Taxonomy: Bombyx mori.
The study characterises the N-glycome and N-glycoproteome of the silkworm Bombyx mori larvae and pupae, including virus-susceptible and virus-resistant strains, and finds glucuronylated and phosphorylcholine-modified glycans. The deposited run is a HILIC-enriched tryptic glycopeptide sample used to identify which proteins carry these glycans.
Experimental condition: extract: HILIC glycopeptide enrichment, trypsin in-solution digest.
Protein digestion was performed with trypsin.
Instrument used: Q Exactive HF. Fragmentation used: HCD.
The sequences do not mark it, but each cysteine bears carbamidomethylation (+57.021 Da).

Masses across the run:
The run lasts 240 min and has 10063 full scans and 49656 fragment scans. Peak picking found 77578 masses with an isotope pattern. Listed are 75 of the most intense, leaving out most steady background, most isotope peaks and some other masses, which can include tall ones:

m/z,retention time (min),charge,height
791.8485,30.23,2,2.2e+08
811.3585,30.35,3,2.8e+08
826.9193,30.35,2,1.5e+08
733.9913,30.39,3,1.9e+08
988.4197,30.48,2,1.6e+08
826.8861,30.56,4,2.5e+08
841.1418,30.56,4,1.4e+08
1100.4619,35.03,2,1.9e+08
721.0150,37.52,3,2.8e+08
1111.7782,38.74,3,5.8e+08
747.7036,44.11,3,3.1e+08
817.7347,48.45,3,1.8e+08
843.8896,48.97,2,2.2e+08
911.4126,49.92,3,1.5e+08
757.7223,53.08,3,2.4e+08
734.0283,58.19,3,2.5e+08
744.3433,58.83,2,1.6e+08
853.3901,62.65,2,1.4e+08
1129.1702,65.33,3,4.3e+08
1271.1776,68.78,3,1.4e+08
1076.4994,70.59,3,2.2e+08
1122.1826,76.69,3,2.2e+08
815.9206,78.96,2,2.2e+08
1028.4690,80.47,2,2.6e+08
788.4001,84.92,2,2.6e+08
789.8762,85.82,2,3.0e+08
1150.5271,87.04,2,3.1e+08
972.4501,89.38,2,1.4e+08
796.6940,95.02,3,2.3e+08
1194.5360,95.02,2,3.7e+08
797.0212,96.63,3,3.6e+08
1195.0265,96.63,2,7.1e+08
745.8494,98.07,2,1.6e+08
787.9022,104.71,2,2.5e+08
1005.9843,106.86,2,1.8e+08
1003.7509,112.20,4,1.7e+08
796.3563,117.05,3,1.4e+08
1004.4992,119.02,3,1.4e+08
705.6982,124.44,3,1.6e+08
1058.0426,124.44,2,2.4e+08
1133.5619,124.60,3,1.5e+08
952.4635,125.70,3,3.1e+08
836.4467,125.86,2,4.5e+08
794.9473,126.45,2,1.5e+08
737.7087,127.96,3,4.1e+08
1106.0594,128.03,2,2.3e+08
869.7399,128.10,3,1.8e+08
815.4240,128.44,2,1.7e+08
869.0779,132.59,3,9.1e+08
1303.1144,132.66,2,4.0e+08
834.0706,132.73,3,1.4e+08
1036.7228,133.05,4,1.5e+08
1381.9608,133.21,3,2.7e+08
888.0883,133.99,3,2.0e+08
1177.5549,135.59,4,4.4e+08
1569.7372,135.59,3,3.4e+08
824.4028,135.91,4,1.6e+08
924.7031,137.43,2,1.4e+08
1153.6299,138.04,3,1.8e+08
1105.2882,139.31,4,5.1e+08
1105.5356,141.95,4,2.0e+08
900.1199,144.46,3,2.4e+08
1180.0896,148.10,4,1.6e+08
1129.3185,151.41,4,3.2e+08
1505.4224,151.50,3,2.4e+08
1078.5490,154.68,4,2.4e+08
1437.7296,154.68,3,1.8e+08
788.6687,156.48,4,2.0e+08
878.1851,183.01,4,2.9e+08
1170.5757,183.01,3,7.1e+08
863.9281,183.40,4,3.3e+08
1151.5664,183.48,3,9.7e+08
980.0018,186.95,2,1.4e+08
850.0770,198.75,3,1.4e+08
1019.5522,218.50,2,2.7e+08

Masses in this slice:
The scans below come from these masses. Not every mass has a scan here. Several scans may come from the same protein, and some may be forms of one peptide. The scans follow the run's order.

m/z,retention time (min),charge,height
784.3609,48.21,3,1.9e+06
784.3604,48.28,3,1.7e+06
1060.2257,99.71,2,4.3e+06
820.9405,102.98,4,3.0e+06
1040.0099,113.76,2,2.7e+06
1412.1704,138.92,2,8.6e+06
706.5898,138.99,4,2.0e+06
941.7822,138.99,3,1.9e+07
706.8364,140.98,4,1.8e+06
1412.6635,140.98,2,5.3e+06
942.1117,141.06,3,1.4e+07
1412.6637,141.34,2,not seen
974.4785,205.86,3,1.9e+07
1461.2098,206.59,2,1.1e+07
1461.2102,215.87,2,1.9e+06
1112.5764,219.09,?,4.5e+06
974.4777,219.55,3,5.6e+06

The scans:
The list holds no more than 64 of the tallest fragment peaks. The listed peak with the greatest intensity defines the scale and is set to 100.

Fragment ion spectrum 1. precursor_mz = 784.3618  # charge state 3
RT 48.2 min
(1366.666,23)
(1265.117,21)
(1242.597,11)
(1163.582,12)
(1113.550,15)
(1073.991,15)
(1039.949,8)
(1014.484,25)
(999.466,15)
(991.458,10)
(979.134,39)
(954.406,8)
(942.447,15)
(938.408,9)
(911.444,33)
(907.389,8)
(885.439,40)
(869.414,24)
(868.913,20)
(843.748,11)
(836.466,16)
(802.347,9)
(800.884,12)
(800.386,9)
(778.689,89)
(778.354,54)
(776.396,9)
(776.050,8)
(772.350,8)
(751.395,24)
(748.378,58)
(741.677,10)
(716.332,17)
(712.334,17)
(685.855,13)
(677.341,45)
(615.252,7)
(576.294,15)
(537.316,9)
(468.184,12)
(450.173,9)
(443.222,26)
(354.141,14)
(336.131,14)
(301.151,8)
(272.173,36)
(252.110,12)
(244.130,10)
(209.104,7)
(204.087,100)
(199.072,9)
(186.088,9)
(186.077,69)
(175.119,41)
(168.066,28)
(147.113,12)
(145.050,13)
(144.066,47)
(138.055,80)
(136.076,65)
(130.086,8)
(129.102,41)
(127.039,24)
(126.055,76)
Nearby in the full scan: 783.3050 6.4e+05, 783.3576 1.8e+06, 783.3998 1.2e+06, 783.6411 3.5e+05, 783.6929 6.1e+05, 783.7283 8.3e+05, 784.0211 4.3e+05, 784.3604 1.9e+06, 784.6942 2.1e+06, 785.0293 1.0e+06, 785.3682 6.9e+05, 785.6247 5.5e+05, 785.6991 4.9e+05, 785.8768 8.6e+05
Peak annotations: {"175.119": "y(1) +R", "576.294": "y(5)", "677.341": "y(6) +T", "748.378": "y(7) +A", "885.439": "y(8) +H", "443.222": "y(8)++", "1014.484": "y(9) +E", "1113.550": "y(10) +V", "1242.597": "y(11) +E", "800.386": "y(14)++ +NDK", "868.913": "y(15)++ +H", "942.447": "y(16)++ +F", "999.466": "y(17)++ +N", "712.334": "y(18)+++ +H", "354.141": "b(3) +ESH", "468.184": "b(4) +N", "615.252": "b(5) +F", "802.347": "b(13)++", "199.072": "b(2)-H2O", "336.131": "b(3)-H2O", "450.173": "b(4)-H2O", "778.354": "p-H2O+++", "778.689": "p-NH3+++", "800.884": "y(14)++ iso1", "869.414": "y(15)++ iso1"}
Peptide candidates:
#1 ESHNFHNDKEVEHATGCAIR: very high, 99%

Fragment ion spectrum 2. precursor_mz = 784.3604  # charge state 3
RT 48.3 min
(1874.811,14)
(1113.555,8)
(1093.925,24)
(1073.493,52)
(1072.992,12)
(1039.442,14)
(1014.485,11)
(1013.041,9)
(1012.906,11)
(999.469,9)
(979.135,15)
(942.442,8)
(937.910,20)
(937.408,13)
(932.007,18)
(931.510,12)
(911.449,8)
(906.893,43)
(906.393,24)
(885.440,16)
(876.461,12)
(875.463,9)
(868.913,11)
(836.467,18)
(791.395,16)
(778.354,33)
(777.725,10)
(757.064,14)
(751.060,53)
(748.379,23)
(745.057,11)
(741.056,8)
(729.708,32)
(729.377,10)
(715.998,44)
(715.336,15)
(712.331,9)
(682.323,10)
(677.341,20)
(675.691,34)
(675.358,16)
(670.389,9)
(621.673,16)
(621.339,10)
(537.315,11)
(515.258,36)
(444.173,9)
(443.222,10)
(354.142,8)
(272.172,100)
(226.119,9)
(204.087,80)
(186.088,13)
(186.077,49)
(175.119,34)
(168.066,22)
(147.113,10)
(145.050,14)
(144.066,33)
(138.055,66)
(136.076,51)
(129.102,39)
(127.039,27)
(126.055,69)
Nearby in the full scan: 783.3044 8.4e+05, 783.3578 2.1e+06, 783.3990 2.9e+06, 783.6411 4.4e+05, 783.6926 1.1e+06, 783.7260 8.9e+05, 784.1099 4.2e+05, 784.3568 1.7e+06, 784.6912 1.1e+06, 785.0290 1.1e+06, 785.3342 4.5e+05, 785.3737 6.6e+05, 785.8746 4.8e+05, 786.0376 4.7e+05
The same precursor as scan 1 and at about the same time. Shared peaks include scan 1's y(8), y(8)++, y(9), y(10), y(15)++, y(16)++, y(17)++ and y(18)+++.
Peak annotations: {"175.119": "y(1) +R", "677.341": "y(6)", "748.379": "y(7) +A", "885.440": "y(8) +H", "443.222": "y(8)++", "1014.485": "y(9) +E", "1113.555": "y(10) +V", "868.913": "y(15)++", "942.442": "y(16)++ +F", "999.469": "y(17)++ +N", "712.331": "y(18)+++ +H", "354.142": "b(3) +ESH", "778.354": "p-H2O+++"}
Peptide candidates:
#1 ESHNFHNDKEVEHATGCAIR: high, 90%

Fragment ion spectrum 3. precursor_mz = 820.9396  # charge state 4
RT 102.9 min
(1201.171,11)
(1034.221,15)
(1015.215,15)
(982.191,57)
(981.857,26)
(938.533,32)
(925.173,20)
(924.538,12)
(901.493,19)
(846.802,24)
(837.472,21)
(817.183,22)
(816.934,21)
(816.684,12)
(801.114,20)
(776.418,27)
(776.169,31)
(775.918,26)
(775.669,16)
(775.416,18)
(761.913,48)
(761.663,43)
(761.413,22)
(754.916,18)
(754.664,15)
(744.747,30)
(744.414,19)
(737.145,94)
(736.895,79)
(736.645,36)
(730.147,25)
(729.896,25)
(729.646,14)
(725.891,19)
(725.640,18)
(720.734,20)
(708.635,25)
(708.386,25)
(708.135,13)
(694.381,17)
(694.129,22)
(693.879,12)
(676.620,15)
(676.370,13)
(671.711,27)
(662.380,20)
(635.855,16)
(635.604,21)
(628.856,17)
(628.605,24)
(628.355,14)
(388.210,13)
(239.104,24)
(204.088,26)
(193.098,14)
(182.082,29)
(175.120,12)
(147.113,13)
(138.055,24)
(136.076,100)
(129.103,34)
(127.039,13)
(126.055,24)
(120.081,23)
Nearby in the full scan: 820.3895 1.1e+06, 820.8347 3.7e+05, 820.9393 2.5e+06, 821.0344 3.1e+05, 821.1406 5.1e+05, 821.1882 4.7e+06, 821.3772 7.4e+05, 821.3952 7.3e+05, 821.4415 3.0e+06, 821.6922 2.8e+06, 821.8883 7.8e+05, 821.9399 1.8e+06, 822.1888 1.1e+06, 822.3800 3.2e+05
Peak annotations: none made
Peptide candidates: unassigned

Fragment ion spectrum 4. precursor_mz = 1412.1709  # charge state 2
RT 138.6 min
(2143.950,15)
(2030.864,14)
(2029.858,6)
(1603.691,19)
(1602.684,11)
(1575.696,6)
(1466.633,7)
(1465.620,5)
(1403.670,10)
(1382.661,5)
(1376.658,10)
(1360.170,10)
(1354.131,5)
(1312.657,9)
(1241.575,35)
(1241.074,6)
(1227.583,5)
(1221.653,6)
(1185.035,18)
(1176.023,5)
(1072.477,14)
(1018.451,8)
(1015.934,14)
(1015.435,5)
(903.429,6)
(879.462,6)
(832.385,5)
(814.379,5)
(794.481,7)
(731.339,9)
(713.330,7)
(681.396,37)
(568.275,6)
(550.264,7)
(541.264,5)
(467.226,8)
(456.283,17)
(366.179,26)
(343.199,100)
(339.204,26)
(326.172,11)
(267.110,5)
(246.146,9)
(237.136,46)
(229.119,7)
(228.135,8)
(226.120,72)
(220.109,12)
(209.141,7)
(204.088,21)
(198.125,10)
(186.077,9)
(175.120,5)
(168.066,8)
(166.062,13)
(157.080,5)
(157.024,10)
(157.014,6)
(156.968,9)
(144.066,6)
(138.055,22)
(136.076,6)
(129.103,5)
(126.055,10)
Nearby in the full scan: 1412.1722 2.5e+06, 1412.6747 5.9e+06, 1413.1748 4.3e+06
Peak annotations: {"246.146": "y(2) +QV", "343.199": "y(3) +P", "456.283": "y(4) +L", "681.396": "y(6) +PQ", "794.481": "y(7) +I", "1221.653": "y(12)", "237.136": "b(2) +VH", "366.179": "b(3) +E", "467.226": "b(4) +T", "568.275": "b(5) +T", "731.339": "b(6) +Y", "832.385": "b(7) +T", "903.429": "b(8) +A", "1018.451": "b(9) +D", "1465.620": "b(13)", "1602.684": "b(14) +H", "2029.858": "b(19)", "1015.435": "b(19)++", "1241.074": "b(23)++", "228.135": "y(2)-H2O", "229.119": "y(2)-NH3", "326.172": "y(3)-NH3", "1354.131": "y(25)-NH3++", "550.264": "b(5)-H2O", "713.330": "b(6)-H2O", "814.379": "b(7)-H2O", "1176.023": "b(22)-NH3++", "209.141": "a(2)", "198.125": "int PQ-CO", "226.120": "int PQ", "267.110": "int HE", "339.204": "int IPQ", "541.264": "int PSGADI", "136.076": "imm. Y", "1466.633": "b(13) iso1", "1603.691": "b(14) iso1", "2030.864": "b(19) iso1"}
Peptide candidates:
#1 VHETTYTADENGFHPSGADIPQLPQV: very high, 99%

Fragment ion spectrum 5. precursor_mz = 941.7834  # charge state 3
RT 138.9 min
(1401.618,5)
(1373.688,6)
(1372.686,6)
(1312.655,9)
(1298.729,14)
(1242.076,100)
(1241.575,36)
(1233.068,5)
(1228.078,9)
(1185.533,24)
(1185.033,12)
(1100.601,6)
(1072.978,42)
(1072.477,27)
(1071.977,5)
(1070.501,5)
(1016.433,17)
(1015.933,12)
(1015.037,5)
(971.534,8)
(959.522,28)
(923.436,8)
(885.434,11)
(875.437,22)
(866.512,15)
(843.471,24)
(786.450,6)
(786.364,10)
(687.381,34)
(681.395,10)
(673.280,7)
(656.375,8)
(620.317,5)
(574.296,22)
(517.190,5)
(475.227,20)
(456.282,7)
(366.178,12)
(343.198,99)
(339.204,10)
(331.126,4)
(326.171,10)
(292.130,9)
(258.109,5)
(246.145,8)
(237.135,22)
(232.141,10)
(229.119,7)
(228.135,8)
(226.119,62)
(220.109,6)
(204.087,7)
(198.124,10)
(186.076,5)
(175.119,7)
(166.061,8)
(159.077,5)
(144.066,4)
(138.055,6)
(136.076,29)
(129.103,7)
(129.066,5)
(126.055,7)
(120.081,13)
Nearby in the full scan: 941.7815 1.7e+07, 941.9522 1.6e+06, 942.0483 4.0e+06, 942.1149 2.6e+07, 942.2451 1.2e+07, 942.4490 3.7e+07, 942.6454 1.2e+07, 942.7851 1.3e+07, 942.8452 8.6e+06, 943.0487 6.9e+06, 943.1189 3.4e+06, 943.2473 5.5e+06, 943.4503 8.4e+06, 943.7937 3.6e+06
Same neutral mass as scan 4, at another charge and at about the same time. Recurring here: scan 4's b(2), b(3), y(2), y(3), y(4) and y(6).
Peak annotations: {"246.145": "y(2) +QV", "343.198": "y(3) +P", "456.282": "y(4) +L", "681.395": "y(6) +PQ", "237.135": "b(2) +VH", "366.178": "b(3) +E", "1071.977": "b(20)++", "228.135": "y(2)-H2O", "229.119": "y(2)-NH3", "326.171": "y(3)-NH3", "331.126": "int SGAD", "339.204": "int IPQ", "120.081": "imm. F", "136.076": "imm. Y"}
Peptide candidates:
#1 VHETTYTADENGFHPSGADIPQLPQV: low, 60%
#2 another sequence or form: low, 40%

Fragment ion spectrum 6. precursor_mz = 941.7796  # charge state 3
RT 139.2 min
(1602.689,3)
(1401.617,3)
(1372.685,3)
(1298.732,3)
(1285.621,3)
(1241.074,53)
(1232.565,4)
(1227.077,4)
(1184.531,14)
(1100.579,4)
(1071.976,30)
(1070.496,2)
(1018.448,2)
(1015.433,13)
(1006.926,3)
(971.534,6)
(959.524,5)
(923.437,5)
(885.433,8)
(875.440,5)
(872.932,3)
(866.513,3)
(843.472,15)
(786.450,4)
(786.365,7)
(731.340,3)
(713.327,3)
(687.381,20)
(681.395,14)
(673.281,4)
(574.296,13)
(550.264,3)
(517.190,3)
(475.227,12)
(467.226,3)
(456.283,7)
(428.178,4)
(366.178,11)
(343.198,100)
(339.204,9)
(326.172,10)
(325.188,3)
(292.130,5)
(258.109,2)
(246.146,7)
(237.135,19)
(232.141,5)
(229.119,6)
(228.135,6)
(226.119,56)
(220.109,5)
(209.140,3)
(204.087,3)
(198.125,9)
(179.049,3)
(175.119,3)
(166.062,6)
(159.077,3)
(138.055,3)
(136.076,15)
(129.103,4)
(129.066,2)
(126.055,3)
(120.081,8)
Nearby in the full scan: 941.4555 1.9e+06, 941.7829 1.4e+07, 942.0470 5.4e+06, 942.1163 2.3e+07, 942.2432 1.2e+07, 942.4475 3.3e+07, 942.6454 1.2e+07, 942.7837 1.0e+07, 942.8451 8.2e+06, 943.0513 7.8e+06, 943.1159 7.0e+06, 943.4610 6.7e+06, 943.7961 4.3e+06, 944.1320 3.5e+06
The same neutral mass as scan 4, at another charge. Shared peaks include scan 4's b(9), b(14), b(19)++, b(23)++, y(2), y(3), y(4) and y(6).
Peak annotations: {"246.146": "y(2) +QV", "343.198": "y(3) +P", "456.283": "y(4) +L", "681.395": "y(6) +PQ", "237.135": "b(2) +VH", "366.178": "b(3) +E", "467.226": "b(4) +T", "731.340": "b(6) +TY", "1018.448": "b(9) +TAD", "1602.689": "b(14)", "1015.433": "b(19)++", "1071.976": "b(20)++ +I", "1184.531": "b(22)++ +PQ", "1241.074": "b(23)++ +L", "228.135": "y(2)-H2O", "229.119": "y(2)-NH3", "325.188": "y(3)-H2O", "326.172": "y(3)-NH3", "550.264": "b(5)-H2O", "713.327": "b(6)-H2O", "1006.926": "b(19)-NH3++", "1232.565": "b(23)-NH3++", "209.140": "a(2)", "129.066": "int GA", "198.125": "int PQ-CO", "226.119": "int PQ", "339.204": "int IPQ", "428.178": "int PSGAD", "120.081": "imm. F", "136.076": "imm. Y"}
Peptide candidates:
#1 VHETTYTADENGFHPSGADIPQLPQV: high, 90%

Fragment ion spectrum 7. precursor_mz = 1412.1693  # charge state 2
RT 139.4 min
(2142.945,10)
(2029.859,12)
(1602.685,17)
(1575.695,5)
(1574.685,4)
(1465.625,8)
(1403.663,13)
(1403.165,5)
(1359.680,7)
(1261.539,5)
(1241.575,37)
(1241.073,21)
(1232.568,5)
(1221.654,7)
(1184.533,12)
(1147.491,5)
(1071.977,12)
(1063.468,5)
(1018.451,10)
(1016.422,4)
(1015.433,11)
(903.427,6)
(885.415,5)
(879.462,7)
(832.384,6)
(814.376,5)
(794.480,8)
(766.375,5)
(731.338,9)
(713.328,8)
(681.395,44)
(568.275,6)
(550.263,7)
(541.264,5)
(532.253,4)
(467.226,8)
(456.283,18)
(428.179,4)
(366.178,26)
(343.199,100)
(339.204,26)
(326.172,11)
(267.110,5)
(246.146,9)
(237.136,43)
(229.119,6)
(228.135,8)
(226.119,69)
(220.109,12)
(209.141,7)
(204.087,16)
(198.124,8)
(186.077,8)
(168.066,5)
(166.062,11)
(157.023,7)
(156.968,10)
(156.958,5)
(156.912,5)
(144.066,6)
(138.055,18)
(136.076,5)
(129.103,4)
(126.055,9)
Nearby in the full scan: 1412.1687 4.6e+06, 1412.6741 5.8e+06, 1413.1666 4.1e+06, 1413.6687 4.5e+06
The same precursor as scan 4. Recurring here: that scan's b(19)++, b(23)++, y(2), y(3), y(4), y(6), y(7) and y(12).
Peak annotations: {"246.146": "y(2) +QV", "343.199": "y(3) +P", "456.283": "y(4) +L", "681.395": "y(6) +PQ", "794.480": "y(7) +I", "1221.654": "y(12)", "237.136": "b(2) +VH", "366.178": "b(3) +E", "467.226": "b(4) +T", "568.275": "b(5) +T", "731.338": "b(6) +Y", "832.384": "b(7) +T", "903.427": "b(8) +A", "1018.451": "b(9) +D", "1147.491": "b(10) +E", "1261.539": "b(11) +N", "1465.625": "b(13) +GF", "1602.685": "b(14) +H", "2029.859": "b(19)", "1015.433": "b(19)++", "2142.945": "b(20) +I", "1071.977": "b(20)++", "1184.533": "b(22)++ +PQ", "1241.073": "b(23)++ +L", "228.135": "y(2)-H2O", "229.119": "y(2)-NH3", "326.172": "y(3)-NH3", "550.263": "b(5)-H2O", "713.328": "b(6)-H2O", "814.376": "b(7)-H2O", "885.415": "b(8)-H2O", "1063.468": "b(20)-NH3++", "1232.568": "b(23)-NH3++", "209.141": "a(2)", "1574.685": "a(14)", "1403.165": "p-H2O++", "1403.663": "p-NH3++", "198.124": "int PQ-CO", "226.119": "int PQ", "267.110": "int HE", "339.204": "int IPQ", "428.179": "int PSGAD", "541.264": "int PSGADI", "136.076": "imm. Y", "1241.575": "b(23)++ iso1", "1575.695": "a(14) iso1"}
Peptide candidates:
#1 VHETTYTADENGFHPSGADIPQLPQV: very high, 99%

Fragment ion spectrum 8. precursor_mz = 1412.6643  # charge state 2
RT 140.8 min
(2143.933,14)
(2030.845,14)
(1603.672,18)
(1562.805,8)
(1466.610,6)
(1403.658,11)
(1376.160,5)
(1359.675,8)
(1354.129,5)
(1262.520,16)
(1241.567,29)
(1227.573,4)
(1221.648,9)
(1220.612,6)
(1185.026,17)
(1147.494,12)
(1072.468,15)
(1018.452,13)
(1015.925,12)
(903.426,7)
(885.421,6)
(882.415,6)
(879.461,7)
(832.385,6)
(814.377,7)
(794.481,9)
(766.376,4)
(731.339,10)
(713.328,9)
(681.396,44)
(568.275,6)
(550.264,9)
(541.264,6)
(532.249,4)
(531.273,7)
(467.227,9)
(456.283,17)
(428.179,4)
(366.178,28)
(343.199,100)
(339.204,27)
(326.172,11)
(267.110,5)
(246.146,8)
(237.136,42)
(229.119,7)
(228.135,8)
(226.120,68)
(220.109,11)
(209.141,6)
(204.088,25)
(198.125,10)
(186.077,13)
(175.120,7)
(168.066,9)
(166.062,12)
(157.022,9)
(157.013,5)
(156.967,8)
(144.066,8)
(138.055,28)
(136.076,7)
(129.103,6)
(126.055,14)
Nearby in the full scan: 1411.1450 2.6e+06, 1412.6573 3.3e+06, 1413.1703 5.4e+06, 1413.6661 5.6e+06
Relative to scan 4, the neutral mass is about 0.99 Da heavier. Recurring here: that scan's b(8), b(9), y(2), y(3), y(4), y(6), y(7) and y(12). Moved by the same mass, divided by the ion's charge: scan 4's b(13) to 1466.610, b(14) to 1603.672, b(19) to 2030.845, b(19)++ to 1015.925, b(23)++ to 1241.567.
Peak annotations: {"246.146": "y(2) +QV", "343.199": "y(3) +P", "456.283": "y(4) +L", "681.396": "y(6) +PQ", "794.481": "y(7) +I", "1221.648": "y(12)", "1562.805": "y(15) +GFH", "237.136": "b(2) +VH", "366.178": "b(3) +E", "467.227": "b(4) +T", "568.275": "b(5) +T", "731.339": "b(6) +Y", "832.385": "b(7) +T", "903.426": "b(8) +A", "1018.452": "b(9) +D", "1147.494": "b(10) +E", "1262.520": "b(11) +N(+0.98)", "1466.610": "b(13) +GF", "1603.672": "b(14) +H", "2030.845": "b(19)", "1015.925": "b(19)++", "2143.933": "b(20) +I", "1072.468": "b(20)++", "1185.026": "b(22)++ +PQ", "1241.567": "b(23)++ +L", "1354.129": "b(25)++ +PQ", "228.135": "y(2)-H2O", "229.119": "y(2)-NH3", "326.172": "y(3)-NH3", "550.264": "b(5)-H2O", "713.328": "b(6)-H2O", "814.377": "b(7)-H2O", "885.421": "b(8)-H2O", "209.141": "a(2)", "1403.658": "p-H2O++", "198.125": "int PQ-CO", "226.120": "int PQ", "267.110": "int HE", "339.204": "int IPQ", "428.179": "int PSGAD", "541.264": "int PSGADI", "136.076": "imm. Y"}
Peptide candidates:
#1 VHETTYTADEN(+0.98)GFHPSGADIPQLPQV: very high, 99%

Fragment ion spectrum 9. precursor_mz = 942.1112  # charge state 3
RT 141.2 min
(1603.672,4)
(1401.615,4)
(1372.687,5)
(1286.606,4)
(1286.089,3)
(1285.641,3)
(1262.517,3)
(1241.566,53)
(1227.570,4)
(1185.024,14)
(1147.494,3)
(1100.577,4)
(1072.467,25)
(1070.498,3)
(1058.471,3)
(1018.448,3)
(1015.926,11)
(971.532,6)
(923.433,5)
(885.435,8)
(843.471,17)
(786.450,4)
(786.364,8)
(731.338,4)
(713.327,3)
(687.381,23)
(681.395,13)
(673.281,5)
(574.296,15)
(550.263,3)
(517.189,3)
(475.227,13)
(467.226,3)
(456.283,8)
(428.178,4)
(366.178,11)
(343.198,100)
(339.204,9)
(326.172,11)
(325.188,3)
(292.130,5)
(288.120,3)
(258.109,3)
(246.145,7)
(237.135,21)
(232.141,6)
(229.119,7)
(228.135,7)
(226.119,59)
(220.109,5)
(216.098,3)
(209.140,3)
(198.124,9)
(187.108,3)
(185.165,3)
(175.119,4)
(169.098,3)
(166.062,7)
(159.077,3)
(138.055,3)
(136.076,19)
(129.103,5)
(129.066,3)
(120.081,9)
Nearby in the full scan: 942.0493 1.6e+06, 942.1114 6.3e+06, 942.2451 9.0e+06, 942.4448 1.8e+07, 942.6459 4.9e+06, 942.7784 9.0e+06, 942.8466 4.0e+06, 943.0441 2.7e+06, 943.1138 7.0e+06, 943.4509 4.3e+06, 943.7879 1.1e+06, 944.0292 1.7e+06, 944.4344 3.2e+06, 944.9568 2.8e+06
Same neutral mass as scan 8, in a different charge state and at about the same time. Recurring here: scan 8's b(19)++, b(20)++, b(22)++, b(23)++, y(2), y(3), y(4) and y(6).
Peak annotations: {"246.145": "y(2) +QV", "343.198": "y(3) +P", "456.283": "y(4) +L", "681.395": "y(6) +PQ", "237.135": "b(2) +VH", "366.178": "b(3) +E", "467.226": "b(4) +T", "731.338": "b(6) +TY", "1018.448": "b(9) +TAD", "1147.494": "b(10) +E", "1262.517": "b(11) +N(+0.98)", "1603.672": "b(14) +GFH", "1015.926": "b(19)++", "1072.467": "b(20)++ +I", "1185.024": "b(22)++ +PQ", "1241.566": "b(23)++ +L", "228.135": "y(2)-H2O", "229.119": "y(2)-NH3", "325.188": "y(3)-H2O", "326.172": "y(3)-NH3", "1286.089": "y(24)-NH3++", "550.263": "b(5)-H2O", "713.327": "b(6)-H2O", "209.140": "a(2)", "129.066": "int GA", "198.124": "int PQ-CO", "216.098": "int SGA", "226.119": "int PQ", "288.120": "int TAD", "339.204": "int IPQ", "428.178": "int PSGAD", "120.081": "imm. F", "136.076": "imm. Y"}
Peptide candidates:
#1 VHETTYTADEN(+0.98)GFHPSGADIPQLPQV: very high, 98%

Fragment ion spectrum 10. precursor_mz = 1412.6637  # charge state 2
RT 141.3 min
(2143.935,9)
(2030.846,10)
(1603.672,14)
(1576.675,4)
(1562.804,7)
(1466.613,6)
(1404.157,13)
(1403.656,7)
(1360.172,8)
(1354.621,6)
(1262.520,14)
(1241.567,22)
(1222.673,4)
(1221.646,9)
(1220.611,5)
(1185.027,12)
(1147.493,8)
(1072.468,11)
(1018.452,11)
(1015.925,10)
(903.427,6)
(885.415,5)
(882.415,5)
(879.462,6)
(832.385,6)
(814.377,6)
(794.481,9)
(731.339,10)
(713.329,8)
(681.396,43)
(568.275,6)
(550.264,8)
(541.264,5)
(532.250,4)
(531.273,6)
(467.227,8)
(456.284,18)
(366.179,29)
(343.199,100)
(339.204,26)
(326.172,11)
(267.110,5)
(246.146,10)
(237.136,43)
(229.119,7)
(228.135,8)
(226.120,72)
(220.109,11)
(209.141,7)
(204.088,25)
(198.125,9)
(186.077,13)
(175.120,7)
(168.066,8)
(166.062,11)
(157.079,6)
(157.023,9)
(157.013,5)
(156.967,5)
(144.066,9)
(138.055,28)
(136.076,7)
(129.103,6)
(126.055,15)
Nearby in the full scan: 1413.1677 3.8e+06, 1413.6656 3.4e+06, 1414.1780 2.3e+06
The same neutral mass as scan 9, in a different charge state and at about the same time. Recurring here: that scan's b(19)++, b(20)++, b(22)++, b(23)++, y(2), y(3), y(4) and y(6).
Peak annotations: {"246.146": "y(2) +QV", "343.199": "y(3) +P", "456.284": "y(4) +L", "681.396": "y(6) +PQ", "794.481": "y(7) +I", "1221.646": "y(12)", "1562.804": "y(15) +GFH", "237.136": "b(2) +VH", "366.179": "b(3) +E", "467.227": "b(4) +T", "568.275": "b(5) +T", "731.339": "b(6) +Y", "832.385": "b(7) +T", "903.427": "b(8) +A", "1018.452": "b(9) +D", "1147.493": "b(10) +E", "1262.520": "b(11) +N(+0.98)", "1466.613": "b(13) +GF", "1603.672": "b(14) +H", "2030.846": "b(19)", "1015.925": "b(19)++", "2143.935": "b(20) +I", "1072.468": "b(20)++", "1185.027": "b(22)++ +PQ", "1241.567": "b(23)++ +L", "228.135": "y(2)-H2O", "229.119": "y(2)-NH3", "326.172": "y(3)-NH3", "1354.621": "y(25)-NH3++", "550.264": "b(5)-H2O", "713.329": "b(6)-H2O", "814.377": "b(7)-H2O", "885.415": "b(8)-H2O", "209.141": "a(2)", "1403.656": "p-H2O++", "1404.157": "p-NH3++", "198.125": "int PQ-CO", "226.120": "int PQ", "267.110": "int HE", "339.204": "int IPQ", "541.264": "int PSGADI", "136.076": "imm. Y"}
Peptide candidates:
#1 VHETTYTADEN(+0.98)GFHPSGADIPQLPQV: very high, 99%

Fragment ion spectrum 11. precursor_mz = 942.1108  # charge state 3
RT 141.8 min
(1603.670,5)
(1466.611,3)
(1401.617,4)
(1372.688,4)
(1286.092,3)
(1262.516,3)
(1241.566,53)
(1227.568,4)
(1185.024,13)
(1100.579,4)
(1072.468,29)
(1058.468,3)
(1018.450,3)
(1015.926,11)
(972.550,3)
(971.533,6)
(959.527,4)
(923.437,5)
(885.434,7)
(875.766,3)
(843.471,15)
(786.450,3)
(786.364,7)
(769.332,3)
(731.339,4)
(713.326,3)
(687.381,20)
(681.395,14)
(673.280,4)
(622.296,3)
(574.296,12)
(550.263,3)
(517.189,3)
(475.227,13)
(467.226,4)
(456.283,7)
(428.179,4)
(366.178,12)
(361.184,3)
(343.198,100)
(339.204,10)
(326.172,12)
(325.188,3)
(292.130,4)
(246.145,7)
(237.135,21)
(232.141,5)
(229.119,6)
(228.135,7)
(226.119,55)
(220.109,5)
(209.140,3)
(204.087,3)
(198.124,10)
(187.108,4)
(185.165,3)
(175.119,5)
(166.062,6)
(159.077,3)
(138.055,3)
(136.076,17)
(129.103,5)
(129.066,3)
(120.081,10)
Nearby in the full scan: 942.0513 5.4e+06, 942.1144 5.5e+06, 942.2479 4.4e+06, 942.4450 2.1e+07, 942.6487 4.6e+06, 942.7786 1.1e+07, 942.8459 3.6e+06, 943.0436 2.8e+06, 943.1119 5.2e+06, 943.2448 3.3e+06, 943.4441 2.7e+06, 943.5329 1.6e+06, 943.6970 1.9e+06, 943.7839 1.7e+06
Same precursor as scan 9. The peaks in common include that scan's b(19)++, b(20)++, b(22)++, b(23)++, y(2), y(3), y(4) and y(6).
Peak annotations: {"246.145": "y(2) +QV", "343.198": "y(3) +P", "456.283": "y(4) +L", "681.395": "y(6) +PQ", "237.135": "b(2) +VH", "366.178": "b(3) +E", "467.226": "b(4) +T", "731.339": "b(6) +TY", "1018.450": "b(9) +TAD", "1262.516": "b(11) +EN(+0.98)", "1466.611": "b(13) +GF", "1603.670": "b(14) +H", "1015.926": "b(19)++", "1072.468": "b(20)++ +I", "1185.024": "b(22)++ +PQ", "1241.566": "b(23)++ +L", "228.135": "y(2)-H2O", "229.119": "y(2)-NH3", "325.188": "y(3)-H2O", "326.172": "y(3)-NH3", "1286.092": "y(24)-NH3++", "550.263": "b(5)-H2O", "713.326": "b(6)-H2O", "209.140": "a(2)", "129.066": "int GA", "198.124": "int PQ-CO", "226.119": "int PQ", "339.204": "int IPQ", "428.179": "int PSGAD", "120.081": "imm. F", "136.076": "imm. Y"}
Peptide candidates:
#1 VHETTYTADEN(+0.98)GFHPSGADIPQLPQV: high, 95%

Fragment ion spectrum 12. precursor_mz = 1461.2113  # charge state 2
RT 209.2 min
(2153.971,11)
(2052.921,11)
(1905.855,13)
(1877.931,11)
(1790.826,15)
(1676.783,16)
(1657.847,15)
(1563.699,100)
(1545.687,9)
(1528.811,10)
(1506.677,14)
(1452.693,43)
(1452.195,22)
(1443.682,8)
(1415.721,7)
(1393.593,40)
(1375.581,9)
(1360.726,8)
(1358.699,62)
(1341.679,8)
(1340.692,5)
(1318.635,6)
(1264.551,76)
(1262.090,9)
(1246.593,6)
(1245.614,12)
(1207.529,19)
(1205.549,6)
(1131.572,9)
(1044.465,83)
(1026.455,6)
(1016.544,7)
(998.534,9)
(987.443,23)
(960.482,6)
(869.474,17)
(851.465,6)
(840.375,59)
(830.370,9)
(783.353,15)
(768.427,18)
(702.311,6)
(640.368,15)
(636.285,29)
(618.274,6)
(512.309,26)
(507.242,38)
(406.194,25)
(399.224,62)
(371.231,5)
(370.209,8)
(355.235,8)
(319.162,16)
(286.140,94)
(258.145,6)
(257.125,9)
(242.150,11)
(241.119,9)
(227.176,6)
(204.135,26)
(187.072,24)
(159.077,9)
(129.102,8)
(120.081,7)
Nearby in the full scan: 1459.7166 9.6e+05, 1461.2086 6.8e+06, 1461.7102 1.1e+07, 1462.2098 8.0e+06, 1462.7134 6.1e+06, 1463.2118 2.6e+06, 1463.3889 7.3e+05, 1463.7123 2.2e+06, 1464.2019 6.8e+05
Peak annotations: none made
Peptide candidates: none found

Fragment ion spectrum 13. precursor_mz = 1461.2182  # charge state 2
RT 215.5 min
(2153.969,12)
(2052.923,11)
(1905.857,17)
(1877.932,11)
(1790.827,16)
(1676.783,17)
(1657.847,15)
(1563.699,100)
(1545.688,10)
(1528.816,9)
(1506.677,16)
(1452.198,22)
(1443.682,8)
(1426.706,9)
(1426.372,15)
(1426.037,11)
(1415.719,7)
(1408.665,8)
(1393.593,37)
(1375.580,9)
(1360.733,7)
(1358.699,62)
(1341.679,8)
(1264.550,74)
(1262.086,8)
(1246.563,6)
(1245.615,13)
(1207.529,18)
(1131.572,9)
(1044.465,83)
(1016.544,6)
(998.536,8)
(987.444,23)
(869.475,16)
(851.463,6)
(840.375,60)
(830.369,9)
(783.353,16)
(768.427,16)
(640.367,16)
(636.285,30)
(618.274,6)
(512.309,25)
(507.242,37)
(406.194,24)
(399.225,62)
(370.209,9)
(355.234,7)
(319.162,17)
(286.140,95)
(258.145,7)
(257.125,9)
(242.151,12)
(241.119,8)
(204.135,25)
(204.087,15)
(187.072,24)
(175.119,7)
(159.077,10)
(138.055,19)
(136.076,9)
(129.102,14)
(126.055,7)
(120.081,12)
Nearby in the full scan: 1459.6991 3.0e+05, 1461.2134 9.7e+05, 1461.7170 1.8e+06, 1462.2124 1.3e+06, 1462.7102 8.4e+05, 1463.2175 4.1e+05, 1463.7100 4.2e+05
Peak annotations: none made
Peptide candidates: no confident match

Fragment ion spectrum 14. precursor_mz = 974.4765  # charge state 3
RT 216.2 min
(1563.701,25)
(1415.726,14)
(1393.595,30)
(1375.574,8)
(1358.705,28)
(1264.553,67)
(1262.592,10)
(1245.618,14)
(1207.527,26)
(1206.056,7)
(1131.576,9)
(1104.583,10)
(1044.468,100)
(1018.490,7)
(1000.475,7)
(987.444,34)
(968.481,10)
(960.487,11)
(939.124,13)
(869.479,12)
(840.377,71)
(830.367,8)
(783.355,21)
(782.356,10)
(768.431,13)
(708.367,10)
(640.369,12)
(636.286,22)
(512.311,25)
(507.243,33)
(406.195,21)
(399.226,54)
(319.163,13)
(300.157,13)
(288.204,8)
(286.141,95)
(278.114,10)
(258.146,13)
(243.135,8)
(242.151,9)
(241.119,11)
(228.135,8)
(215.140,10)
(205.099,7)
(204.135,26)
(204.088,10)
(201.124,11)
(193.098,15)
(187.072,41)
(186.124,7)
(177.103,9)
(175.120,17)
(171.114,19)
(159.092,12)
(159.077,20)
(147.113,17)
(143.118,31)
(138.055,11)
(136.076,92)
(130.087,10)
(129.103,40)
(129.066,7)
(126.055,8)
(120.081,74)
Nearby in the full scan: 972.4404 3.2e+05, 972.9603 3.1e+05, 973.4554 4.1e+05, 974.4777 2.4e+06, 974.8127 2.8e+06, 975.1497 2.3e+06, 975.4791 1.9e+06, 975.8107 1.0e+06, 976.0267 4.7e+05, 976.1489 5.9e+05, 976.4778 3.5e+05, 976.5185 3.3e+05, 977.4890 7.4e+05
Peak annotations: none made
Peptide candidates: no peptide assigned

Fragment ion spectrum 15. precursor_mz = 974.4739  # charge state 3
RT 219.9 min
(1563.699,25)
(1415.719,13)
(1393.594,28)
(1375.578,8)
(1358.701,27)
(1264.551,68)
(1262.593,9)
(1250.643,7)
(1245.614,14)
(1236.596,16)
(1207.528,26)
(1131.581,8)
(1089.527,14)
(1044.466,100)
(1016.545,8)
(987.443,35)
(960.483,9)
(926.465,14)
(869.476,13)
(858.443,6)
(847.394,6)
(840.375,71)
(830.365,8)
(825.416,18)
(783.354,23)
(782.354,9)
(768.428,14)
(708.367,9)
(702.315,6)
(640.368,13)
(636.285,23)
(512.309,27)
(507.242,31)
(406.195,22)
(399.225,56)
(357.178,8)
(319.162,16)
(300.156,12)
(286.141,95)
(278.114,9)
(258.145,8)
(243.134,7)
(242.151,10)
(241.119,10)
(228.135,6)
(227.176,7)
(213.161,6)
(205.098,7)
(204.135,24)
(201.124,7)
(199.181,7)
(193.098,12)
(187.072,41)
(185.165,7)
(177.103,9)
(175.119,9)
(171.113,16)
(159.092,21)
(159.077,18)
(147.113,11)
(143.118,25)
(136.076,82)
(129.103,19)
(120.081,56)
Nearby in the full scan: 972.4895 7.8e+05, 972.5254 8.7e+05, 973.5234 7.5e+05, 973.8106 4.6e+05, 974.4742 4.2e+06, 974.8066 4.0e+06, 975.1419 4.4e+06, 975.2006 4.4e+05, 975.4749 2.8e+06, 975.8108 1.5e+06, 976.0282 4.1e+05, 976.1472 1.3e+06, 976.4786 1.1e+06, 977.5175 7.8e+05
Peak annotations: none made
Peptide candidates: no confident match

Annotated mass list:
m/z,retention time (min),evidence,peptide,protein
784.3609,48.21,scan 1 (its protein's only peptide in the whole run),ESHNFHNDKEVEHATGCAIR,RRP12-like protein (A0A8R2M1G5) (rests on one peptide)
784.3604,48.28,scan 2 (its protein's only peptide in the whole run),ESHNFHNDKEVEHATGCAIR,RRP12-like protein (A0A8R2M1G5) (rests on one peptide)
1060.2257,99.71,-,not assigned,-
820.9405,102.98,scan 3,not assigned,-
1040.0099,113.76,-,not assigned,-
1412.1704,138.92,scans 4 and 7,VHETTYTADENGFHPSGADIPQLPQV,BmorCPR5
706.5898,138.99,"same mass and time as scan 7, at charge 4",VHETTYTADENGFHPSGADIPQLPQV,BmorCPR5
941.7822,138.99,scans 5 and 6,VHETTYTADENGFHPSGADIPQLPQV,BmorCPR5
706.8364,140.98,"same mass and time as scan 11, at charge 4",VHETTYTADEN(+0.98)GFHPSGADIPQLPQV,BmorCPR5
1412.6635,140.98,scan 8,VHETTYTADEN(+0.98)GFHPSGADIPQLPQV,BmorCPR5
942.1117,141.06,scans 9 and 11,VHETTYTADEN(+0.98)GFHPSGADIPQLPQV,BmorCPR5
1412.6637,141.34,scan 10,VHETTYTADEN(+0.98)GFHPSGADIPQLPQV,BmorCPR5
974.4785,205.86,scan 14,not assigned,-
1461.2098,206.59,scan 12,not assigned,-
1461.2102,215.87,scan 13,not assigned,-
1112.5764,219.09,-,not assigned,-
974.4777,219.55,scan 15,not assigned,-